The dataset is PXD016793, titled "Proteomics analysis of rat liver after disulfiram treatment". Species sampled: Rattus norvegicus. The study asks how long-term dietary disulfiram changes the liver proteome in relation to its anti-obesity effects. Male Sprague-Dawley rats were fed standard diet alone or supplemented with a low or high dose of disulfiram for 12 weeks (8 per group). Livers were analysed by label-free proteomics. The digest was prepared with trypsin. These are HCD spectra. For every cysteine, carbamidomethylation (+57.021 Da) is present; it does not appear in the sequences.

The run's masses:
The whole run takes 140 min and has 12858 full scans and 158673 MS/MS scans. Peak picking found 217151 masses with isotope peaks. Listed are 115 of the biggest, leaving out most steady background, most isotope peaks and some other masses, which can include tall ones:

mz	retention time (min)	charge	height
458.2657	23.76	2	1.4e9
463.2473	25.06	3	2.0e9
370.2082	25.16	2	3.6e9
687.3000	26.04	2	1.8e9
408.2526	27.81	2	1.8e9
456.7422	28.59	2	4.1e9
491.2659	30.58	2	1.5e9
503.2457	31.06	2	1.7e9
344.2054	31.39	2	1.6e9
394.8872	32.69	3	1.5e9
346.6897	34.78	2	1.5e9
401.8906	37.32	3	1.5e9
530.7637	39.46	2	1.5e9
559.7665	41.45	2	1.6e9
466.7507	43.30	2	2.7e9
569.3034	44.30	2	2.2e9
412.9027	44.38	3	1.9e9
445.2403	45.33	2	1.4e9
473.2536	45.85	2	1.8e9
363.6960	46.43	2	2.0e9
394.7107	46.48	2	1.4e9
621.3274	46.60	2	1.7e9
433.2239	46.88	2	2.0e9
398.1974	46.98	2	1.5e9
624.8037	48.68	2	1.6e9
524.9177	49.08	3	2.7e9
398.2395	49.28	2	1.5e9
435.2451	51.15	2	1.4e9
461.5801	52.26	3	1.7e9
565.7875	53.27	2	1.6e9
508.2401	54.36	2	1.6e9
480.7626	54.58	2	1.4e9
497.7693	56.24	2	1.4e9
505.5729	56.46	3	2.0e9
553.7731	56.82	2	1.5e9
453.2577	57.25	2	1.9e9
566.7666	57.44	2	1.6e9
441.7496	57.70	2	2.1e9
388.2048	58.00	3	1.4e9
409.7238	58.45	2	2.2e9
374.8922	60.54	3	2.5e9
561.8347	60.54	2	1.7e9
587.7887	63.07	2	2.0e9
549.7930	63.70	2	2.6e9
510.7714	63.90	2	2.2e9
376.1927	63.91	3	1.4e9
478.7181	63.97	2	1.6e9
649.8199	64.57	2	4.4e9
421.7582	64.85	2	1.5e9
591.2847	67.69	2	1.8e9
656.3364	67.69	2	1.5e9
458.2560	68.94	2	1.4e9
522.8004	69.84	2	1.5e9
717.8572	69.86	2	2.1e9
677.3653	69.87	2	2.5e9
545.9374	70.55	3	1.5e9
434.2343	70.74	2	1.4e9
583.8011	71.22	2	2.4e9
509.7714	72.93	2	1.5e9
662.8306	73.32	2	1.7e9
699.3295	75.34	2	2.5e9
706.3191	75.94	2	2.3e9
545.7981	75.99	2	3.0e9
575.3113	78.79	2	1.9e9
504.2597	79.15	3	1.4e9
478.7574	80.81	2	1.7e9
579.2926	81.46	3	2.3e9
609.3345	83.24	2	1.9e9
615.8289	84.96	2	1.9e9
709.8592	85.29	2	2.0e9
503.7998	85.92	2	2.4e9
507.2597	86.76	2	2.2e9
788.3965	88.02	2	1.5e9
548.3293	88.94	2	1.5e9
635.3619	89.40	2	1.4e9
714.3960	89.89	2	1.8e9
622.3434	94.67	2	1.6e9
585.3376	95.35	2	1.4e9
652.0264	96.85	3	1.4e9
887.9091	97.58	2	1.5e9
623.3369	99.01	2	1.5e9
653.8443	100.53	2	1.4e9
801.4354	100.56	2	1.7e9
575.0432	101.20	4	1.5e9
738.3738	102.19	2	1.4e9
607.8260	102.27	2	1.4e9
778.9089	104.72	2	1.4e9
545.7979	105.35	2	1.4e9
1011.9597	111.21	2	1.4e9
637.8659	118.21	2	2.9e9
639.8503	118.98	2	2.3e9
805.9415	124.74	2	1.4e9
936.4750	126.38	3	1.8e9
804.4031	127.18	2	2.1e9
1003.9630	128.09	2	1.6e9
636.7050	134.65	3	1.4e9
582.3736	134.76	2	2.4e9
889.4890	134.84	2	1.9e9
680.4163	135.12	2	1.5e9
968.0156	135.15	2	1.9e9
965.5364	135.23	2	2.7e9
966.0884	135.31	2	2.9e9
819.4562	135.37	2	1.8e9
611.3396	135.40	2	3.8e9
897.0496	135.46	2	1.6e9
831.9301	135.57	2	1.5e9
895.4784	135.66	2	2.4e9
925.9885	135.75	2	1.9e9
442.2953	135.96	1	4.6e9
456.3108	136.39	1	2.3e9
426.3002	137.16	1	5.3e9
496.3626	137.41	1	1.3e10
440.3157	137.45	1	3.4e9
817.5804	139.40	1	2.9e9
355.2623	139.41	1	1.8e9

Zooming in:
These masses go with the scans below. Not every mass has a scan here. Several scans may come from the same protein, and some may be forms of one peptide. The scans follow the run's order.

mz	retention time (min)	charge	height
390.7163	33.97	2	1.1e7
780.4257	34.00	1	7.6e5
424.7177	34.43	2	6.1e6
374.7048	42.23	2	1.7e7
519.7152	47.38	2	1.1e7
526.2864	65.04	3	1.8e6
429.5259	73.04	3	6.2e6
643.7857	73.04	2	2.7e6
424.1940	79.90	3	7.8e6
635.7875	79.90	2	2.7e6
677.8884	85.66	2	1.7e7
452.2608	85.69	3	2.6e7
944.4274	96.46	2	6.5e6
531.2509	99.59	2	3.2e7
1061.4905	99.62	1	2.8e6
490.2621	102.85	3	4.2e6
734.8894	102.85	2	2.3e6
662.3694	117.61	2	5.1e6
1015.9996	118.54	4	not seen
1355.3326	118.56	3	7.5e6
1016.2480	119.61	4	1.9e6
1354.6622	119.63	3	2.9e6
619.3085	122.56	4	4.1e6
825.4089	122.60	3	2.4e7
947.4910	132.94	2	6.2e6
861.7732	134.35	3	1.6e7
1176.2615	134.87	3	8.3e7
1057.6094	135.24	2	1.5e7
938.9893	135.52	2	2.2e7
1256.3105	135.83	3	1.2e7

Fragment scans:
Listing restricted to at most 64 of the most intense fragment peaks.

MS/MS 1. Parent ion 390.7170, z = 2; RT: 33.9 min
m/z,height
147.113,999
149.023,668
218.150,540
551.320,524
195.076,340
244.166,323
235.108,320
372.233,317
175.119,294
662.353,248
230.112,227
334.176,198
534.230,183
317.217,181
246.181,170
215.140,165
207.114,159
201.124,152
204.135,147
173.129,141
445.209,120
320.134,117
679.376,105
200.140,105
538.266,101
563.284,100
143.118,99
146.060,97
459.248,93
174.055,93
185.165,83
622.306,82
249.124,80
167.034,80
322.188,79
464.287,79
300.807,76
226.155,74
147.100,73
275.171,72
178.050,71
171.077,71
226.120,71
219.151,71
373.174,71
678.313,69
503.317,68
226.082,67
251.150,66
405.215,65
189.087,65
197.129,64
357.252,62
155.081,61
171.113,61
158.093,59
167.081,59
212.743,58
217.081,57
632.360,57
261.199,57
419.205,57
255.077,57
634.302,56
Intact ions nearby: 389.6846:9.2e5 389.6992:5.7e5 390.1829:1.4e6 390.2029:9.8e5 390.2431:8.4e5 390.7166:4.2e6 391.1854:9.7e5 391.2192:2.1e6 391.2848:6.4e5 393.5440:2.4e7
Ion assignments:
147.113: y1
218.150: y2
551.320: y5
662.353: y6-NH3
230.112: b2
334.176: int. SFV
317.217: y3
201.124: y2-NH3
679.376: y6
200.140: y2-H2O
563.284: b5
464.287: y4
405.215: int. SFVA
Proposed sequence: TQSFVAK (high, 99%)
Source protein: Xanthine dehydrogenase/oxidase (Xdh, P22985)

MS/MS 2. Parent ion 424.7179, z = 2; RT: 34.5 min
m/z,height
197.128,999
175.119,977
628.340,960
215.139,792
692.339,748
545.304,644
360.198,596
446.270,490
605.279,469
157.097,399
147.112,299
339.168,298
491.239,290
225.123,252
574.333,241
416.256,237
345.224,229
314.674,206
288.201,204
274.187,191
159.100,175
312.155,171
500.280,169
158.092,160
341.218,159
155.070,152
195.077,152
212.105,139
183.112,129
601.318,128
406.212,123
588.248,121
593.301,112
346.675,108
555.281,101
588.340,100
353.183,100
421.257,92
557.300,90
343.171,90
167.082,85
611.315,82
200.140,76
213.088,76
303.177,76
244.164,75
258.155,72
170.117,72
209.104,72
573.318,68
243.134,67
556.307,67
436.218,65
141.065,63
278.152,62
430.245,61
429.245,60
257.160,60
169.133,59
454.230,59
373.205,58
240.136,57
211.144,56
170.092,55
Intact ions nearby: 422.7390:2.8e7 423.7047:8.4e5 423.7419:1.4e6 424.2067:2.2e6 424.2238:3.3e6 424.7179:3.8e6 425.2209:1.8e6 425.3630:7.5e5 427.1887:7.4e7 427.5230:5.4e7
Ion assignments:
175.119: y1
628.340: y5-CH4SO
692.339: y5
545.304: y4
157.097: b2
416.256: y3
314.674: y5-CH4SO++
288.201: y2
158.092: y1-NH3
346.675: y5++
240.136: b3-CH4SO
Proposed sequence: GVM(ox)EQLR (high, 99%)
Source protein: Xanthine dehydrogenase/oxidase (Xdh, P22985)

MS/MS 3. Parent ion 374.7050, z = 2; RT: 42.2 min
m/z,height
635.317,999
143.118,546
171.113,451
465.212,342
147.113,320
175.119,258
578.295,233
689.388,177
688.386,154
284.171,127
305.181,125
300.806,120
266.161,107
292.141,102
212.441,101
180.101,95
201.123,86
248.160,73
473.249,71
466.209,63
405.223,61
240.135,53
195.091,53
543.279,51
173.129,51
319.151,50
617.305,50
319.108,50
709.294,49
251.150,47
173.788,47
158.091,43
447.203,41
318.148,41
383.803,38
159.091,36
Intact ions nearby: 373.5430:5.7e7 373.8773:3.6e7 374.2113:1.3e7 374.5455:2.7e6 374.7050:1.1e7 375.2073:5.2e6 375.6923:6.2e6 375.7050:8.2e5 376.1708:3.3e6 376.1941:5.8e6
Ion assignments:
635.317: y6
143.118: a2
171.113: b2
465.212: y4
147.113: y1
578.295: y5
305.181: y3
248.160: y2
617.305: y6-H2O
319.108: int. CGT
447.203: y4-H2O
Proposed sequence: LGLCGTK (high, 99%)
Source protein: Xanthine dehydrogenase/oxidase (Xdh, P22985)

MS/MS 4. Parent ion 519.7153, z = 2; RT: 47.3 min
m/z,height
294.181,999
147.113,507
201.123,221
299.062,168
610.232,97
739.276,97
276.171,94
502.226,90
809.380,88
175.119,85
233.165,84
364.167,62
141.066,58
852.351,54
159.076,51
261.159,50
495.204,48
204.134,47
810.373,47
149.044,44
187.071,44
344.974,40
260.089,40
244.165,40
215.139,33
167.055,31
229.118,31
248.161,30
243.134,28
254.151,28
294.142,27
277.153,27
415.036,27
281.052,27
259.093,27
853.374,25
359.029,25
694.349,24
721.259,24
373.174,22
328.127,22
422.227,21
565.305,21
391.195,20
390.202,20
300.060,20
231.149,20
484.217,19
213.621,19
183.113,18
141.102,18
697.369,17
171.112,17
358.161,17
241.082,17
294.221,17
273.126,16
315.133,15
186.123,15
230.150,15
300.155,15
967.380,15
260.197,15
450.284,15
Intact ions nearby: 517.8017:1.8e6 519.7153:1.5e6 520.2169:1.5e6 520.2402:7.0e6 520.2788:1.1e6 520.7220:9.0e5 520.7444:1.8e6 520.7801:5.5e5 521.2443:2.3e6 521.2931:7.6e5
Ion assignments:
147.113: y1
610.232: y5
739.276: y6
364.167: y3
852.351: y7
159.076: a2
495.204: y4
204.134: y2
187.071: b2
721.259: y6-H2O
358.161: int. DLE
186.123: y2-H2O
300.155: b3
967.380: y8
Proposed sequence: ADLEDMCGK (high, 99%)
Source protein: Xanthine dehydrogenase/oxidase (Xdh, P22985)

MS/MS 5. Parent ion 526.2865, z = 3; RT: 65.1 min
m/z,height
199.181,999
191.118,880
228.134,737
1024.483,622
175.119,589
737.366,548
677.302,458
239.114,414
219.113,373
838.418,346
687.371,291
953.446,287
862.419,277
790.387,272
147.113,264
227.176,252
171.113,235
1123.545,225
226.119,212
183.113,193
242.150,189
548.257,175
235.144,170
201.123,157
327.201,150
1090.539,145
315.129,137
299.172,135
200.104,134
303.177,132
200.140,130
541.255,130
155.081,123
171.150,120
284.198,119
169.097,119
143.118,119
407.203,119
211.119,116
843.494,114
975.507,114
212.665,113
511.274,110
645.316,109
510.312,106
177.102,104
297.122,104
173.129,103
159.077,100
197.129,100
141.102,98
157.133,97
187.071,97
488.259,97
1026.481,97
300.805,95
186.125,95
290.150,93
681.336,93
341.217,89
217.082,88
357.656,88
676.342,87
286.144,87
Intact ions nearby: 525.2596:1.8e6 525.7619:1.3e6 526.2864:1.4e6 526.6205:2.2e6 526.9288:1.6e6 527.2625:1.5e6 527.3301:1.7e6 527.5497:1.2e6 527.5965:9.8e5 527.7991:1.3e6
Ion assignments:
199.181: a2
228.134: int. GAV
1024.483: y9
175.119: y1
737.366: y6
838.418: y7
953.446: y8
227.176: b2
1123.545: y10
242.150: int. IGA
327.201: int. GAVV
303.177: y2
284.198: b3
511.274: y4
341.217: int. IGAV
Proposed sequence: IIGAVVADTPEHAQR (high, 99%)
Source protein: Xanthine dehydrogenase/oxidase (Xdh, P22985)

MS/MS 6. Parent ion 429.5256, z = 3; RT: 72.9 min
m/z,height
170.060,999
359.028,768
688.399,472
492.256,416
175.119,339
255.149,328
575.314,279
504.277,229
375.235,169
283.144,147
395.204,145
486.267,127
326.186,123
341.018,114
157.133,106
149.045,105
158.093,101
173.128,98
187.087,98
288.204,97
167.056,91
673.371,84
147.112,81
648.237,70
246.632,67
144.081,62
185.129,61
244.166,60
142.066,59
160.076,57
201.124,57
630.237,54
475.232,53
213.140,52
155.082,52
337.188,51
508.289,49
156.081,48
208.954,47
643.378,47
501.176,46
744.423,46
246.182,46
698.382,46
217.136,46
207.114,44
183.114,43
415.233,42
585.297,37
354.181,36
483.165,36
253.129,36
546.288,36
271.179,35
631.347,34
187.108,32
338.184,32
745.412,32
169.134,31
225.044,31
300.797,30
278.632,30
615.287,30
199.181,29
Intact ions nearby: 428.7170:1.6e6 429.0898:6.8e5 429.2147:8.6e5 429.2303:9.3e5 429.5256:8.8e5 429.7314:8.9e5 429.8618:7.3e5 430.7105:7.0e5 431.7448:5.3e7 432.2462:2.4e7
Ion assignments:
492.256: y4
175.119: y1
395.204: y3
158.093: y1-NH3
246.632: y4++
630.237: b5-H2O
475.232: y4-NH3
501.176: b4
483.165: b4-H2O
338.184: y2
Proposed sequence: M(ox)DHTFFPGYR (high, 99%)
Source protein: Xanthine dehydrogenase/oxidase (Xdh, P22985)

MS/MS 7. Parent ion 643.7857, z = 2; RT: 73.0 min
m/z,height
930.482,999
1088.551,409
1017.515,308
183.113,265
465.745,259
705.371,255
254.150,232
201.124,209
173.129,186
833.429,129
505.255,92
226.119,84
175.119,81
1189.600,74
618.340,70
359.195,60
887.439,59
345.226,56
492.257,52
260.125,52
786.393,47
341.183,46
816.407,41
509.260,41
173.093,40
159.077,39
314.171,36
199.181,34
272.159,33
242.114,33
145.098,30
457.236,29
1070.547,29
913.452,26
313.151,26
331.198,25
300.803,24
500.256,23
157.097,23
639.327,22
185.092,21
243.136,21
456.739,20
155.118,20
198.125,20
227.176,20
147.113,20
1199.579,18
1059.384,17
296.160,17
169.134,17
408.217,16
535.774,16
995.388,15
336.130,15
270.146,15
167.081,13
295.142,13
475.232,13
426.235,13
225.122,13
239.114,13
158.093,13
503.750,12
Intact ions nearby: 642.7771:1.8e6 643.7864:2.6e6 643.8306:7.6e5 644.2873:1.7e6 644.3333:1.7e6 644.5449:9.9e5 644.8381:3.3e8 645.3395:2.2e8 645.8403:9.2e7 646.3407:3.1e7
Ion assignments:
175.119: y1
887.439: y7
492.257: y4
786.393: y6
639.327: y5
336.130: b3-CH4SO
475.232: y4-NH3
158.093: y1-NH3
503.750: y8-H2O++
Proposed sequence: M(ox)DHTFFPGYR (fairly high, 90%)
Source protein: Xanthine dehydrogenase/oxidase (Xdh, P22985)

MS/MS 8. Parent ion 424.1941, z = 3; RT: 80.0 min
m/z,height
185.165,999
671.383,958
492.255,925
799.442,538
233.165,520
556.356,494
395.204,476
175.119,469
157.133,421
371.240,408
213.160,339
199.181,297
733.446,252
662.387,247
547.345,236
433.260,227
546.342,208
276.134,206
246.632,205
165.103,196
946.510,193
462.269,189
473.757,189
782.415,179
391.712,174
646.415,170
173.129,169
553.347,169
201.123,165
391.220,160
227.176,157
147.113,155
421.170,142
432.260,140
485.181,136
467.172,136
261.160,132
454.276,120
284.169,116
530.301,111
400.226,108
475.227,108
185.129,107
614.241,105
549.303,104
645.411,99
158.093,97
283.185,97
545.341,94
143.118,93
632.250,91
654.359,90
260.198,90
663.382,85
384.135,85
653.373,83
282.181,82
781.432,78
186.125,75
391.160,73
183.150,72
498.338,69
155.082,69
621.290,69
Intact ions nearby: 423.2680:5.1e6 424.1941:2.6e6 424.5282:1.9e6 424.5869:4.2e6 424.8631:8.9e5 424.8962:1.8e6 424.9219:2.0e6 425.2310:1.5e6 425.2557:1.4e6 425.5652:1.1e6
Relative to scan 6, this peptide measures about 15.99 Da lighter. Recurring here: scan 6's y1, y3, y4 and y4++. Shifted by that mass: that scan's b4 to 485.181.
Ion assignments:
492.255: y4
395.204: y3
175.119: y1
246.632: y4++
485.181: b4
467.172: b4-H2O
475.227: y4-NH3
614.241: b5-H2O
158.093: y1-NH3
632.250: b5
384.135: b3
Proposed sequence: MDHTFFPGYR (high, 99%)
Source protein: Xanthine dehydrogenase/oxidase (Xdh, P22985)

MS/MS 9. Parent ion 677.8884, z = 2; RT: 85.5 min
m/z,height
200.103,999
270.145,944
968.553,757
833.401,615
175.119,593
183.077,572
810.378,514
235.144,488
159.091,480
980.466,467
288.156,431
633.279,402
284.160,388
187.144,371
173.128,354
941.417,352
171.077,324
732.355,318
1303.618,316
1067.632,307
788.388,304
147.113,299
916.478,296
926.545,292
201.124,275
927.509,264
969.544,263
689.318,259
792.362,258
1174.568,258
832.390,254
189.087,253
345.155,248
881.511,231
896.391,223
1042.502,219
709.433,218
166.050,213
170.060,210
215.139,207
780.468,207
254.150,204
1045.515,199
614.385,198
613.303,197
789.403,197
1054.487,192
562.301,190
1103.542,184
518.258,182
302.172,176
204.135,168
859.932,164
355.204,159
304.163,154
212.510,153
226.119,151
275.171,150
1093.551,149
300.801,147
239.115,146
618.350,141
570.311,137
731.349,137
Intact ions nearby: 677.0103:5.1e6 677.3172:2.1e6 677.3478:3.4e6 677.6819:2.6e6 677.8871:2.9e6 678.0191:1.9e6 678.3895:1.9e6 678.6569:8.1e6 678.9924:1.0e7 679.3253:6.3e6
Ion assignments:
270.145: b3-H2O
968.553: y10
288.156: b3
171.077: b2-H2O
1067.632: y11
147.113: y1
189.087: b2
881.511: y9
709.433: y7
780.468: y8
355.204: y3
Proposed sequence: STVVSTAVALAAHK (high, 99%)
Source protein: a variant or close relative of Xanthine dehydrogenase/oxidase (Xdh, P22985)
Probable second peptide in the scan: THSPQTSAMLFTVDNEAGK, 3+, precursor 678.66. Ions: y2 204.135, b2 239.115, y3 275.171, y5 518.258, y6 633.279, y7 732.355, b8 810.378, y8 833.401, b9 941.417, y9 980.466, y10 1093.551

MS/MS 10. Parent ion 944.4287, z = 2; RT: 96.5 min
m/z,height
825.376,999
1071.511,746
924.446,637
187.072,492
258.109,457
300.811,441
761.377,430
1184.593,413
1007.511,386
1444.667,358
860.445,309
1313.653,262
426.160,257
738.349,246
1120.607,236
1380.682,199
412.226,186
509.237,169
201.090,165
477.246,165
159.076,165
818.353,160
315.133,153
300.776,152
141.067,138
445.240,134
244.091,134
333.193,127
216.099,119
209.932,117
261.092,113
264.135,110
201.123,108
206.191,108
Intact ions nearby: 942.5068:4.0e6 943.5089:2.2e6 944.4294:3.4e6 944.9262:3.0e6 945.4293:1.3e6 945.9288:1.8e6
Ion assignments:
825.376: y7
1071.511: y9
924.446: y8
187.072: b2
258.109: b3
761.377: y7-CH4SO
1184.593: y10
1007.511: y9-CH4SO
1444.667: y12
860.445: y8-CH4SO
1313.653: y11
426.160: b5-H2O
738.349: y6
1120.607: y10-CH4SO
1380.682: y12-CH4SO
509.237: y4
159.076: a2
315.133: b4
445.240: y4-CH4SO
216.099: int. NT
261.092: int. EM
Proposed sequence: GEAGEMELFVSTQNTM(ox)K (high, 99%)
Source protein: Xanthine dehydrogenase/oxidase (Xdh, P22985)

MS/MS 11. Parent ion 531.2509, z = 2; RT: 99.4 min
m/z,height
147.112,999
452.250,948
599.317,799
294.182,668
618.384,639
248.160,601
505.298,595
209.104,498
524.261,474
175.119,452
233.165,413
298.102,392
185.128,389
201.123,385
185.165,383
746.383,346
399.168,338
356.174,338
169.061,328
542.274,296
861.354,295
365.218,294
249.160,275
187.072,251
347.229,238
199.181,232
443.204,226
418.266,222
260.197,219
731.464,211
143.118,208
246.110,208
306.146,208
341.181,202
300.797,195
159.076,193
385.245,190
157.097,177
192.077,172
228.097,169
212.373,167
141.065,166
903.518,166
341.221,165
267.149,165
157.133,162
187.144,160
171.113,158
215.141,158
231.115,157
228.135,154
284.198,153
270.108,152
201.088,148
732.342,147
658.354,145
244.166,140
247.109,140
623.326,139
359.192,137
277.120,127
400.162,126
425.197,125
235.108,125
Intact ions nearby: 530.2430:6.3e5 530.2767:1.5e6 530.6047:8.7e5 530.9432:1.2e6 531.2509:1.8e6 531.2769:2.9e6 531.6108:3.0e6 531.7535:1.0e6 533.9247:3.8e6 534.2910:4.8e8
Ion assignments:
147.112: y1
452.250: y4
599.317: y5
294.182: y2
298.102: b3-H2O
746.383: y6
169.061: b2-H2O
365.218: y3
187.072: b2
306.146: int. FSA
159.076: a2
Proposed sequence: EGEFFSAFK (high, 99%)
Source protein: Xanthine dehydrogenase/oxidase (Xdh, P22985)

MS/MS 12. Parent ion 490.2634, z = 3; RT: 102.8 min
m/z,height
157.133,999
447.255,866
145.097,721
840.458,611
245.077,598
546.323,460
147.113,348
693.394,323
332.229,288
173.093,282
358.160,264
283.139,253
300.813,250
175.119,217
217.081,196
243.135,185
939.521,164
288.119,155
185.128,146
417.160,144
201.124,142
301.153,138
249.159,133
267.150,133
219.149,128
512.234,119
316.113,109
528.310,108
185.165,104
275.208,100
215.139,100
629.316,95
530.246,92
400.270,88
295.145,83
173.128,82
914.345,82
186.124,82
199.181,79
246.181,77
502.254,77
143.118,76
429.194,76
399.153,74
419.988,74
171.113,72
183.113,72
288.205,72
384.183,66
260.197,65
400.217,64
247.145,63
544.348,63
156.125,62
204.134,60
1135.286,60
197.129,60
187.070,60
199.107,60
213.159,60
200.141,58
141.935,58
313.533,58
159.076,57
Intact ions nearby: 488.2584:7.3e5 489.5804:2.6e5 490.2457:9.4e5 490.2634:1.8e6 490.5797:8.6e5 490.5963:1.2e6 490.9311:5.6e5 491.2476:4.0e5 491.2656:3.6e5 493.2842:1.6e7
Ion assignments:
447.255: y4
145.097: a2
840.458: y7
245.077: int. DE
546.323: y5
147.113: y1
693.394: y6
332.229: y3
173.093: b2
358.160: int. DEL
217.081: int. DE-CO
243.135: int. EL
939.521: y8
288.119: b3
417.160: b4
301.153: int. N(deam)GK
267.150: int. FF-CO
219.149: int. VF-CO
512.234: b5-H2O
316.113: int. ADE
185.165: int. LV-CO
275.208: y2
215.139: int. EL-CO
629.316: b6
530.246: b5
295.145: int. FF
186.124: int. GK
502.254: a5
399.153: b4-H2O
400.217: int. VN(deam)GK
247.145: int. VF
187.070: int. AD
213.159: int. LV
159.076: int. AD-CO
Proposed sequence: TADELVFFVN(deam)GKK (high, 99%)
Source protein: Xanthine dehydrogenase/oxidase (Xdh, P22985)

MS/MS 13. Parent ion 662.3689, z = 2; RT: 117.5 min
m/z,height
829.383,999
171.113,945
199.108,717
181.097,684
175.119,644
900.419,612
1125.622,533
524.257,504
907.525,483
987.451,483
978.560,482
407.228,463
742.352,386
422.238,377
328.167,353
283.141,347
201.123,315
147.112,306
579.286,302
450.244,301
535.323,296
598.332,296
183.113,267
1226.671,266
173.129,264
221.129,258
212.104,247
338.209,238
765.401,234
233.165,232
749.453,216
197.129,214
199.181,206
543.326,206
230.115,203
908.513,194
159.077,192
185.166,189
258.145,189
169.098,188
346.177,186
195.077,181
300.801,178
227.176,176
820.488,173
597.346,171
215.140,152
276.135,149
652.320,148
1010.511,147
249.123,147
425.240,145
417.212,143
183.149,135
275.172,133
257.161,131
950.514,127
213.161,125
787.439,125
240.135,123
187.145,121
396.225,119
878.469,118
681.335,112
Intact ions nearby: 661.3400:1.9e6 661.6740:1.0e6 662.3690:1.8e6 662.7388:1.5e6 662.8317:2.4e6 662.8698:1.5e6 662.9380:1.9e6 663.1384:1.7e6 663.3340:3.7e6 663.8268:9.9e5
Ion assignments:
171.113: a2
199.108: b2
181.097: b2-H2O
1125.622: y10
907.525: y8
978.560: y9
422.238: y3
328.167: b3-H2O
147.112: y1
535.323: y4
1226.671: y11
212.104: int. ASA-H2O
749.453: y6
230.115: int. ASA
258.145: y2-NH3
346.177: b3
820.488: y7
417.212: b4
275.172: y2
257.161: y2-H2O
Proposed sequence: PTFASATLLFQK (high, 99%)
Source protein: Xanthine dehydrogenase/oxidase (Xdh, P22985)

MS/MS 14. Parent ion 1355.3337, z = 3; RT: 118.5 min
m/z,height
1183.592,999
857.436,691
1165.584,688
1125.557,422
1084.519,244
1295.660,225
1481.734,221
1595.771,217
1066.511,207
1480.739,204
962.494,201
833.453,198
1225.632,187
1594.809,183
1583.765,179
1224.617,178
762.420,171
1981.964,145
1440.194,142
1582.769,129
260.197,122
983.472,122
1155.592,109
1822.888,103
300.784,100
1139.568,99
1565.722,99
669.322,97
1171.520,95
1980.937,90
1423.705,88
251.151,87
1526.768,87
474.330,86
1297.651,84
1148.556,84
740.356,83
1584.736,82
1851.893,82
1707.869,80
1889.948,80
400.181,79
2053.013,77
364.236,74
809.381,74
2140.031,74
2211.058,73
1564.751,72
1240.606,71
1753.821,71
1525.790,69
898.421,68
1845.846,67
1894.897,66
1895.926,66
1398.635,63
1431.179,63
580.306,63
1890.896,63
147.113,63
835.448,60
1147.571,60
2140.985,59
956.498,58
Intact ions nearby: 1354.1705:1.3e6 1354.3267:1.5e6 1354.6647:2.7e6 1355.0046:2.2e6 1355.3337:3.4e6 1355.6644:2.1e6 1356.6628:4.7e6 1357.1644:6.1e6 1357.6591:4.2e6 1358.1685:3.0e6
Ion assignments:
1183.592: b11
1165.584: b11-H2O
1125.557: y9
1084.519: b10
1295.660: y11
1481.734: y13 isotope
1595.771: y14
1066.511: b10-H2O
1480.739: y13
962.494: y8
833.453: y7
1583.765: b15 isotope
1224.617: y10
762.420: y6
1981.964: y18
1440.194: y28++
1582.769: b15
260.197: y2
983.472: b9
1155.592: a11
1565.722: b15-NH3
1423.705: y12
251.151: b2
474.330: y4
1851.893: b18
400.181: int. PNTS
2053.013: y19
364.236: b3
2140.031: y20
2211.058: y21
1564.751: b15-H2O
1240.606: y24++
1894.897: y17
1431.179: y28-H2O++
580.306: b5
147.113: y1
Proposed sequence: IHISETSTNTVPNTSPTAASASADLN(deam)GQAVYEACQTILK picked at isotope +2 (medium, 80%); alternatively IHISETSTNTVPNTSPTAASASADLNGQAVYEACQTILK picked at isotope +3 (very low, 5%)
Source protein: a variant or close relative of Xanthine dehydrogenase/oxidase (Xdh, P22985)

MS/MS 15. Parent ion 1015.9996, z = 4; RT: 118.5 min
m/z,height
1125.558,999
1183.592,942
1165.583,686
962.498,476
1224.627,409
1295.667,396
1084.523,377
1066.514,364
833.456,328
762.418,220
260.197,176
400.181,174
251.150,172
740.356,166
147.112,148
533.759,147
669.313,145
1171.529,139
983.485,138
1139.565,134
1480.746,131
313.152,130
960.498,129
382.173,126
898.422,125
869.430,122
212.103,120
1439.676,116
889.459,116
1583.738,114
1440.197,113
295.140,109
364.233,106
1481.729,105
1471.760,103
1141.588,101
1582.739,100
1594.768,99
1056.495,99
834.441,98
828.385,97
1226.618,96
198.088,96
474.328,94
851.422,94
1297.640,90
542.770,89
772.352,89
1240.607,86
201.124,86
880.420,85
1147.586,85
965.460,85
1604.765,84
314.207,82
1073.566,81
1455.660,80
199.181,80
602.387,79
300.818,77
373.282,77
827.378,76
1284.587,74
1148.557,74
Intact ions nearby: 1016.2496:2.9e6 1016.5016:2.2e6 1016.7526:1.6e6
Ion assignments:
1125.558: y9
1183.592: b11
1165.583: b11-H2O
962.498: y8
1224.627: y10
1295.667: y11
1084.523: b10
1066.514: b10-H2O
833.456: y7
762.418: y6
260.197: y2
400.181: int. PNTS
251.150: b2
147.112: y1
533.759: b10-H2O++
983.485: b9
1480.746: y13
313.152: int. PNT
869.430: b8
212.103: int. PN
1439.676: y28++
295.140: int. PNT-H2O
364.233: b3
1594.768: y14
474.328: y4
851.422: b8-H2O
542.770: b10++
201.124: int. IS
965.460: b9-H2O
602.387: y5
373.282: y3
Proposed sequence: IHISETSTNTVPNTSPTAASASADLNGQAVYEACQTILK (high, 99%)
Source protein: a variant or close relative of Xanthine dehydrogenase/oxidase (Xdh, P22985)

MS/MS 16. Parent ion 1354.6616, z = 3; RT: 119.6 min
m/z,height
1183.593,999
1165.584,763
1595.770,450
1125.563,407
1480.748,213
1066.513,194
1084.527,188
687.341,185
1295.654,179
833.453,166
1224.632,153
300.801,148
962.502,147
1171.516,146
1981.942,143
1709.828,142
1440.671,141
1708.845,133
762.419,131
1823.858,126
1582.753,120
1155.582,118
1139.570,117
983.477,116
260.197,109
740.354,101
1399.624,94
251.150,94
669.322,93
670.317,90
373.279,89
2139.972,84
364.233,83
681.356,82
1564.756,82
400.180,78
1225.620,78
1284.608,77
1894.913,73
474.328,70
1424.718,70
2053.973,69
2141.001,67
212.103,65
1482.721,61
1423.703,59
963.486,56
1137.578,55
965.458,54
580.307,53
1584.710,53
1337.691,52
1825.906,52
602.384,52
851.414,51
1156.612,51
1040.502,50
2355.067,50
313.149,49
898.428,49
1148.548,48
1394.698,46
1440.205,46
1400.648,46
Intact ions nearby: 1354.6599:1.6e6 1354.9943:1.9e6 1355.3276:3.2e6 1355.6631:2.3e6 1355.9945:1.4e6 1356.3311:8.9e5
Compared with scan 15, this peptide measures about 0.99 Da heavier. The peaks in common include scan 15's y5, y6, y7, y8, y9, y10, y11 and y13. Shifted by that mass: that scan's y14 to 1595.770.
Ion assignments:
1183.593: b11
1165.584: b11-H2O
1595.770: y14
1125.563: y9
1480.748: y13
1066.513: b10-H2O
1084.527: b10
1295.654: y11
833.453: y7
1224.632: y10
962.502: y8
1981.942: y18
1708.845: y15
762.419: y6
1823.858: y16
1582.753: b15
983.477: b9
260.197: y2
251.150: b2
373.279: y3
364.233: b3
681.356: b6
1564.756: b15-H2O
400.180: int. PNTS
1894.913: y17
474.328: y4
1424.718: y12 isotope
212.103: int. PN
1423.703: y12
965.458: b9-H2O
580.307: b5
602.384: y5
851.414: b8-H2O
313.149: int. PNT
1394.698: b13
1440.205: y28++
Proposed sequence: IHISETSTNTVPNTSPTAASASADLN(deam)GQAVYEACQTILK (high, 99%)
Source protein: a variant or close relative of Xanthine dehydrogenase/oxidase (Xdh, P22985)

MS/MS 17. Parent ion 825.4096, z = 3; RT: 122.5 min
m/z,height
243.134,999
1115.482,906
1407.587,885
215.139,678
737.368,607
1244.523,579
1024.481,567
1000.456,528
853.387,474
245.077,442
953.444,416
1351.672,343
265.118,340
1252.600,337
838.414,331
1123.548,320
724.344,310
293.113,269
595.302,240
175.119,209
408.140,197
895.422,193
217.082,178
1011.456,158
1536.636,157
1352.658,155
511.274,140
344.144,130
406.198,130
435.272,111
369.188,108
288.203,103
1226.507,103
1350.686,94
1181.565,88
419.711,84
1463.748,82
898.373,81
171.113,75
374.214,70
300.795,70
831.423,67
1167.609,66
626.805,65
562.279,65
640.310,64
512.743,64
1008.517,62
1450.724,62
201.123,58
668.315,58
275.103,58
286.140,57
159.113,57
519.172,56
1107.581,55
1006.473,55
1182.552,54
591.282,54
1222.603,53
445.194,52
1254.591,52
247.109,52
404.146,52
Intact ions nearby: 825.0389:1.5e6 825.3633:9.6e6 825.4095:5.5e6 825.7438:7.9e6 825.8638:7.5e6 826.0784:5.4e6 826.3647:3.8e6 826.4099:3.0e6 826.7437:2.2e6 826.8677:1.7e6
Compared with scan 5, this peptide measures about 897.37 Da heavier. Shared peaks include scan 5's y1, y4, y6, y7, y8, y9 and y10. Shifted by that mass: scan 5's b3 to 1181.565 (b11 here).
Ion assignments:
737.368: y6
1024.481: y9
245.077: b2
953.444: y8
1351.672: b13
1252.600: b12
838.414: y7
1123.548: y10
175.119: y1
217.082: a2
1011.456: b9
511.274: y4
344.144: b3
369.188: y6++
1350.686: y13
1181.565: b11
419.711: y7++
1463.748: y14
898.373: b8
374.214: y3
626.805: b12++
562.279: y10++
640.310: y5
512.743: y9++
1450.724: b14
286.140: int. VAD
1006.473: y9-H2O
591.282: b11++
1222.603: y11
445.194: b4
Proposed sequence: DEVTCVGHIIGAVVADTPEHAQR (high, 99%)
Source protein: Xanthine dehydrogenase/oxidase (Xdh, P22985)
Probable second peptide in the scan: IEYEDFEECFLR, 2+, precursor 825.36. Ions: b2 243.134, y2 288.203, b3 406.198, y3 435.272, y4 595.302, y5 724.344, y6 853.387, y7 1000.456, y8 1115.482, y9 1244.523, y10 1407.587, y11 1536.636

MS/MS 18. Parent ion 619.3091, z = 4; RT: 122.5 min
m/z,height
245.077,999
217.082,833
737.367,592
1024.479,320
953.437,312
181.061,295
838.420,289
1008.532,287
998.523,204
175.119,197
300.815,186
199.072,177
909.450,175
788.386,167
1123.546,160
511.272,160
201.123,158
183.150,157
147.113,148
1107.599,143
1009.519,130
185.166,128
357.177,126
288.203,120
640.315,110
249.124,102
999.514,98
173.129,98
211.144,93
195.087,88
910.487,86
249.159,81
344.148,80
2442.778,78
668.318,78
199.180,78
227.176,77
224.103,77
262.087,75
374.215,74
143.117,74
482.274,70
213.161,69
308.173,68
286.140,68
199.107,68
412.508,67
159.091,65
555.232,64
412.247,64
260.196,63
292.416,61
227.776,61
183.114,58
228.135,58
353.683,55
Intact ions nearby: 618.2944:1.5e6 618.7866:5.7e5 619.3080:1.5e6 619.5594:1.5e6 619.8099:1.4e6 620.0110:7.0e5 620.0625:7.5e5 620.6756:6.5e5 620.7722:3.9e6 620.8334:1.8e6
Same neutral mass as scan 17, at another charge and at about the same time. Shared peaks include that scan's y3, y4, y5, y6, y7, y8, y9 and y10.
Ion assignments:
245.077: b2
217.082: a2
737.367: y6
1024.479: y9
953.437: y8
838.420: y7
175.119: y1
1123.546: y10
511.272: y4
201.123: int. VT
640.315: y5
173.129: int. VT-CO
195.087: int. GH
344.148: b3
199.180: int. II-CO
227.176: int. II
262.087: int. TC
374.215: y3
308.173: int. GHI
286.140: int. VAD
199.107: int. TP
183.114: int. VT-H2O
228.135: int. GAV
Proposed sequence: DEVTCVGHIIGAVVADTPEHAQR (high, 99%)
Source protein: Xanthine dehydrogenase/oxidase (Xdh, P22985)

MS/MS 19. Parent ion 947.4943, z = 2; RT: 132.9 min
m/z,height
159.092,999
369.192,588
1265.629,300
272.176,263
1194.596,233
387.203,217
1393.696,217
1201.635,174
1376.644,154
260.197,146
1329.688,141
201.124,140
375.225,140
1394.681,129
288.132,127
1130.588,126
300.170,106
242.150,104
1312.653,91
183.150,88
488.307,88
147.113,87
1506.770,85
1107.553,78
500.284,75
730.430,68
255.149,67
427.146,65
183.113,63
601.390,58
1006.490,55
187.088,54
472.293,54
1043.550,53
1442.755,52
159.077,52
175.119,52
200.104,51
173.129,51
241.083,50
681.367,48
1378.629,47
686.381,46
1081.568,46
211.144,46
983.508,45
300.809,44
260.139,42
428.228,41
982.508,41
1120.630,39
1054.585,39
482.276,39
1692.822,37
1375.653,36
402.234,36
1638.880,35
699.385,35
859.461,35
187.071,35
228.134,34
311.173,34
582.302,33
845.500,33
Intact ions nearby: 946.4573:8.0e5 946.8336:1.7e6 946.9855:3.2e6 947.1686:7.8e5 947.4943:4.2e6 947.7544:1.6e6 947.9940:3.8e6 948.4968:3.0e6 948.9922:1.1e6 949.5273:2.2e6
Ion assignments:
159.092: imm. W
369.192: b3-H2O
1265.629: y11
272.176: int. WI-CO
1194.596: y10
387.203: b3
1393.696: y12
1201.635: y11-CH4SO
1376.644: y12-NH3
260.197: y2
1329.688: y12-CH4SO
201.124: b2
375.225: y3
288.132: int. TW
1130.588: y10-CH4SO
300.170: int. WI
242.150: int. IQ
488.307: y4
147.113: y1
1506.770: y13
1107.553: y9
500.284: b4
730.430: y6
183.113: b2-H2O
601.390: y5
472.293: a4
159.077: int. AS
200.104: int. QA
173.129: a2
681.367: b6-H2O
260.139: int. TW-CO
428.228: int. WIQ
482.276: b4-H2O
1692.822: y14
1375.653: y12-H2O
699.385: b6
859.461: y7
Proposed sequence: VTWIQASTM(ox)EELLDLK picked at isotope +1 (high, 99%)
Source protein: Xanthine dehydrogenase/oxidase (Xdh, P22985)

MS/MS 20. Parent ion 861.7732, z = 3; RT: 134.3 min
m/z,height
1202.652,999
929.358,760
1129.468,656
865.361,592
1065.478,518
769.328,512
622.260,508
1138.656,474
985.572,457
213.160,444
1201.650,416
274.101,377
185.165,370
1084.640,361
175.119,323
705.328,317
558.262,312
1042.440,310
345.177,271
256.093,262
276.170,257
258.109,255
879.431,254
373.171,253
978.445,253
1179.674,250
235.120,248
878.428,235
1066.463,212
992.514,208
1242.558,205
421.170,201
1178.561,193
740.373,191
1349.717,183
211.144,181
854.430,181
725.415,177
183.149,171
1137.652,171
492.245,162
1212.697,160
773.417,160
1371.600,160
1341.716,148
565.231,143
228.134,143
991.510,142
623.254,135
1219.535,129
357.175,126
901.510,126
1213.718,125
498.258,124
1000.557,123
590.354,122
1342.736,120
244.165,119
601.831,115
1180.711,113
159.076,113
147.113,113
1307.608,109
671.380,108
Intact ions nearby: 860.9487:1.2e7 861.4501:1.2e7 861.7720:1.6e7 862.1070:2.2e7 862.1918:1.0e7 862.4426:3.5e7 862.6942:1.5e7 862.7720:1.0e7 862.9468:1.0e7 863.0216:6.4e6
Ion assignments:
929.358: y8
1129.468: y10
865.361: y8-CH4SO
1065.478: y10-CH4SO
769.328: y7
622.260: y6
985.572: b9
213.160: b2
185.165: a2
1084.640: b10
175.119: y1
705.328: y7-CH4SO
558.262: y6-CH4SO
1042.440: y9
978.445: y9-CH4SO
1242.558: y11
1178.561: y11-CH4SO
1212.697: b11
1371.600: y12
565.231: y5
357.175: int. EVQ
498.258: int. PGTIE
1307.608: y12-CH4SO
671.380: b12++
Proposed sequence: VLFKPGTIEVQELSLCFGGM(ox)ADR (high, 99%)
Source protein: Xanthine dehydrogenase/oxidase (Xdh, P22985)

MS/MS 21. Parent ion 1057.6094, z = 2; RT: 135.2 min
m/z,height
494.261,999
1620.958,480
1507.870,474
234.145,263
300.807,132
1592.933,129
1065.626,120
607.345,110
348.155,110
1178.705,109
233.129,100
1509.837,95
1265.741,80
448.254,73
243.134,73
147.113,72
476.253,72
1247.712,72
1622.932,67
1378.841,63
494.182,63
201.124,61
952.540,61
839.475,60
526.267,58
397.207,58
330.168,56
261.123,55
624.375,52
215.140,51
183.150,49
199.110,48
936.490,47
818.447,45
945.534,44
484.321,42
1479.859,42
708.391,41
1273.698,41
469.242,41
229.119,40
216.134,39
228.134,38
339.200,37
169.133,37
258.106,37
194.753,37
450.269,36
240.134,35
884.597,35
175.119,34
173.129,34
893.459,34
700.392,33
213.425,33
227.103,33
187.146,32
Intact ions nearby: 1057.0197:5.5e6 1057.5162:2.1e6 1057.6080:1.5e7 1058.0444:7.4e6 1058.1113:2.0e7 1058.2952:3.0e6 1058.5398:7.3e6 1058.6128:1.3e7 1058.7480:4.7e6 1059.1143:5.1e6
Ion assignments:
494.261: y4
1620.958: b14
1507.870: b13
234.145: y2
1065.626: b9
607.345: y5
348.155: int. PYS
1178.705: b10
233.129: int. PY-CO
1265.741: b11
243.134: int. EI
147.113: y1
476.253: y4-H2O
1247.712: b11-H2O
1378.841: b12
201.124: int. LS
952.540: b8
839.475: b7
397.207: y3
330.168: int. SIE
261.123: int. PY
624.375: b11-H2O++
215.140: b2
936.490: y8
484.321: b4
216.134: y2-H2O
173.129: int. LS-CO
227.103: int. PE
187.146: a2
Proposed sequence: TLLRPEEILLSIEIPYSK (high, 99%)
Source protein: Xanthine dehydrogenase/oxidase (Xdh, P22985)

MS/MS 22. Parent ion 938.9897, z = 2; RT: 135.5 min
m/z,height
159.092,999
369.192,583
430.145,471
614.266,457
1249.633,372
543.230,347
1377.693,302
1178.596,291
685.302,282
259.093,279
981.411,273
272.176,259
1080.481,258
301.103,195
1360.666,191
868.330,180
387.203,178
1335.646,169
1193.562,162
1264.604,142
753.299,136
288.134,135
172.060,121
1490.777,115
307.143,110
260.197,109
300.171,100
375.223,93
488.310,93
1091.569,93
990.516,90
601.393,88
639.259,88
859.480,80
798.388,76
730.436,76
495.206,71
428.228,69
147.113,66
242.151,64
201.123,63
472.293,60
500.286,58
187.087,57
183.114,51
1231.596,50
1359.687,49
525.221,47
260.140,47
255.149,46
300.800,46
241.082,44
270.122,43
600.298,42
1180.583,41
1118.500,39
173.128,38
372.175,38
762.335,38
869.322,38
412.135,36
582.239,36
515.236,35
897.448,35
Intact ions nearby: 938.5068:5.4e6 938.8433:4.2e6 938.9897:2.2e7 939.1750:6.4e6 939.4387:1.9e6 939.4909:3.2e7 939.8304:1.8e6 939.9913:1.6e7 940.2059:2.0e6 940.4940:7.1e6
Ion assignments:
159.092: imm. W
369.192: b3-H2O
1249.633: y11
1377.693: y12
1178.596: y10
259.093: int. EE
272.176: int. WI-CO
1360.666: y12-NH3
387.203: b3
288.134: int. TW
1490.777: y13
260.197: y2
300.171: int. WI
375.223: y3
488.310: y4
1091.569: y9
990.516: y8
601.393: y5
859.480: y7
730.436: y6
428.228: int. WIQ
147.113: y1
242.151: int. IQ
201.123: b2
472.293: a4
500.286: b4
183.114: b2-H2O
1359.687: y12-H2O
260.140: int. TW-CO
241.082: int. EE-H2O
270.122: int. TW-H2O
173.128: a2
372.175: int. EEL
Proposed sequence: VTWIQASTMEELLDLK (high, 99%)
Source protein: Xanthine dehydrogenase/oxidase (Xdh, P22985)

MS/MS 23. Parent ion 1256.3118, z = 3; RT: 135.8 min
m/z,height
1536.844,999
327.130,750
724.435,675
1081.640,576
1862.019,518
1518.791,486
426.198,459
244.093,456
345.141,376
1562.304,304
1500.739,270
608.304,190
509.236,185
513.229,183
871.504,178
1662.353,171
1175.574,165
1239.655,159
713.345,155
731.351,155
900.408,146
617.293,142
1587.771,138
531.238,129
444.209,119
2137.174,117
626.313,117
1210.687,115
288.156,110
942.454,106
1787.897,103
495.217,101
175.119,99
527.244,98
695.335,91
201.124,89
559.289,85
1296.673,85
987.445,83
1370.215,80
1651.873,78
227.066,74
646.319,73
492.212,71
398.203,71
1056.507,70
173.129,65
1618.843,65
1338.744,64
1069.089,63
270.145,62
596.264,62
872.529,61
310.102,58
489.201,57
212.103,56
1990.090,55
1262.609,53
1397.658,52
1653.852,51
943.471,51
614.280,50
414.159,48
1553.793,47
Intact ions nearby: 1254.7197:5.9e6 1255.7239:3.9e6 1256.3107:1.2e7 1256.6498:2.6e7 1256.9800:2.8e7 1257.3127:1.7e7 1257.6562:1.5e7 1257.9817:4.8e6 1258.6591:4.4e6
Ion assignments:
1536.844: y13
327.130: b3-H2O
724.435: y6
1081.640: y9
1862.019: y16
1518.791: y26++
426.198: b4-H2O
244.093: b2
345.141: b3
1562.304: y27++
513.229: b5-H2O
871.504: y7
1662.353: y29++
1239.655: y21++
713.345: b7-H2O
731.351: b7
617.293: int. PEDFK
531.238: b5
444.209: b4
2137.174: y18
626.313: b6-H2O
1210.687: y10
288.156: int. TVS
1787.897: b32-H2O++
175.119: y1
201.124: int. TV
559.289: int. PSLFN
1296.673: y22++
1370.215: y23++
1651.873: y14
227.066: b2-NH3
173.129: int. TV-CO
1618.843: y28++
1338.744: y11
1069.089: y18++
270.145: int. TVS-H2O
489.201: int. PEDF
212.103: int. NP
1990.090: y17
1653.852: y29-NH3++
1553.793: y27-NH3++
Proposed sequence: DQTVSLSPSLFNPEDFKPLDPTQEPIFPPELLR (high, 99%)
Source protein: Xanthine dehydrogenase/oxidase (Xdh, P22985)

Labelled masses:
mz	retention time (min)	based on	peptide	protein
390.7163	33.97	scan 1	TQSFVAK	Xdh
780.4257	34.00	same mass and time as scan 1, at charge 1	TQSFVAK	Xdh
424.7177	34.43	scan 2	GVM(ox)EQLR	Xdh
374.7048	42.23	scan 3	LGLCGTK	Xdh
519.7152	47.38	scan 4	ADLEDMCGK	Xdh
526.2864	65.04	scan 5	IIGAVVADTPEHAQR	Xdh
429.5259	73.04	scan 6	M(ox)DHTFFPGYR	Xdh
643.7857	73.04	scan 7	M(ox)DHTFFPGYR	Xdh
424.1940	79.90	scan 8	MDHTFFPGYR	Xdh
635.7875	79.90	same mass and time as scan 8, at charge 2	MDHTFFPGYR	Xdh
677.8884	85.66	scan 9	STVVSTAVALAAHK	a variant or close relative of Xdh
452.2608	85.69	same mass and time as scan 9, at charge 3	STVVSTAVALAAHK	a variant or close relative of Xdh
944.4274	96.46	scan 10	GEAGEMELFVSTQNTM(ox)K	Xdh
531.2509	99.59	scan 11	EGEFFSAFK	Xdh
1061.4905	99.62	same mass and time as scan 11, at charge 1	EGEFFSAFK	Xdh
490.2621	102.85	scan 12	TADELVFFVN(deam)GKK	Xdh
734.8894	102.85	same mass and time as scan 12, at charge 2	TADELVFFVN(deam)GKK	Xdh
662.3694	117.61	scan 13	PTFASATLLFQK	Xdh
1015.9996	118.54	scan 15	IHISETSTNTVPNTSPTAASASADLNGQAVYEACQTILK	a variant or close relative of Xdh
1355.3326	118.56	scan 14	IHISETSTNTVPNTSPTAASASADLN(deam)GQAVYEACQTILK picked at isotope +2 (uncertain)	a variant or close relative of Xdh
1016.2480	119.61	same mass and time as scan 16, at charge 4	IHISETSTNTVPNTSPTAASASADLN(deam)GQAVYEACQTILK	a variant or close relative of Xdh
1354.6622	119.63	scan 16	IHISETSTNTVPNTSPTAASASADLN(deam)GQAVYEACQTILK	a variant or close relative of Xdh
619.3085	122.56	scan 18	DEVTCVGHIIGAVVADTPEHAQR	Xdh
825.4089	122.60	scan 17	DEVTCVGHIIGAVVADTPEHAQR	Xdh
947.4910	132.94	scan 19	VTWIQASTM(ox)EELLDLK picked at isotope +1	Xdh
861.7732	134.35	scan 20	VLFKPGTIEVQELSLCFGGM(ox)ADR	Xdh
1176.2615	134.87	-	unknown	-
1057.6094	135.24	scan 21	TLLRPEEILLSIEIPYSK	Xdh
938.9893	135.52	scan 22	VTWIQASTMEELLDLK	Xdh
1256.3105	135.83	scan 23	DQTVSLSPSLFNPEDFKPLDPTQEPIFPPELLR	Xdh

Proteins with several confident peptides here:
- Scans 1, 2, 3, 4, 5, 6, 7, 8, 9, 10, 11, 12, 13, 14, 15, 16, 17, 18, 19, 20, 21, 22 and 23: 17 peptides of Xanthine dehydrogenase/oxidase (Xdh, P22985) or of its close relatives.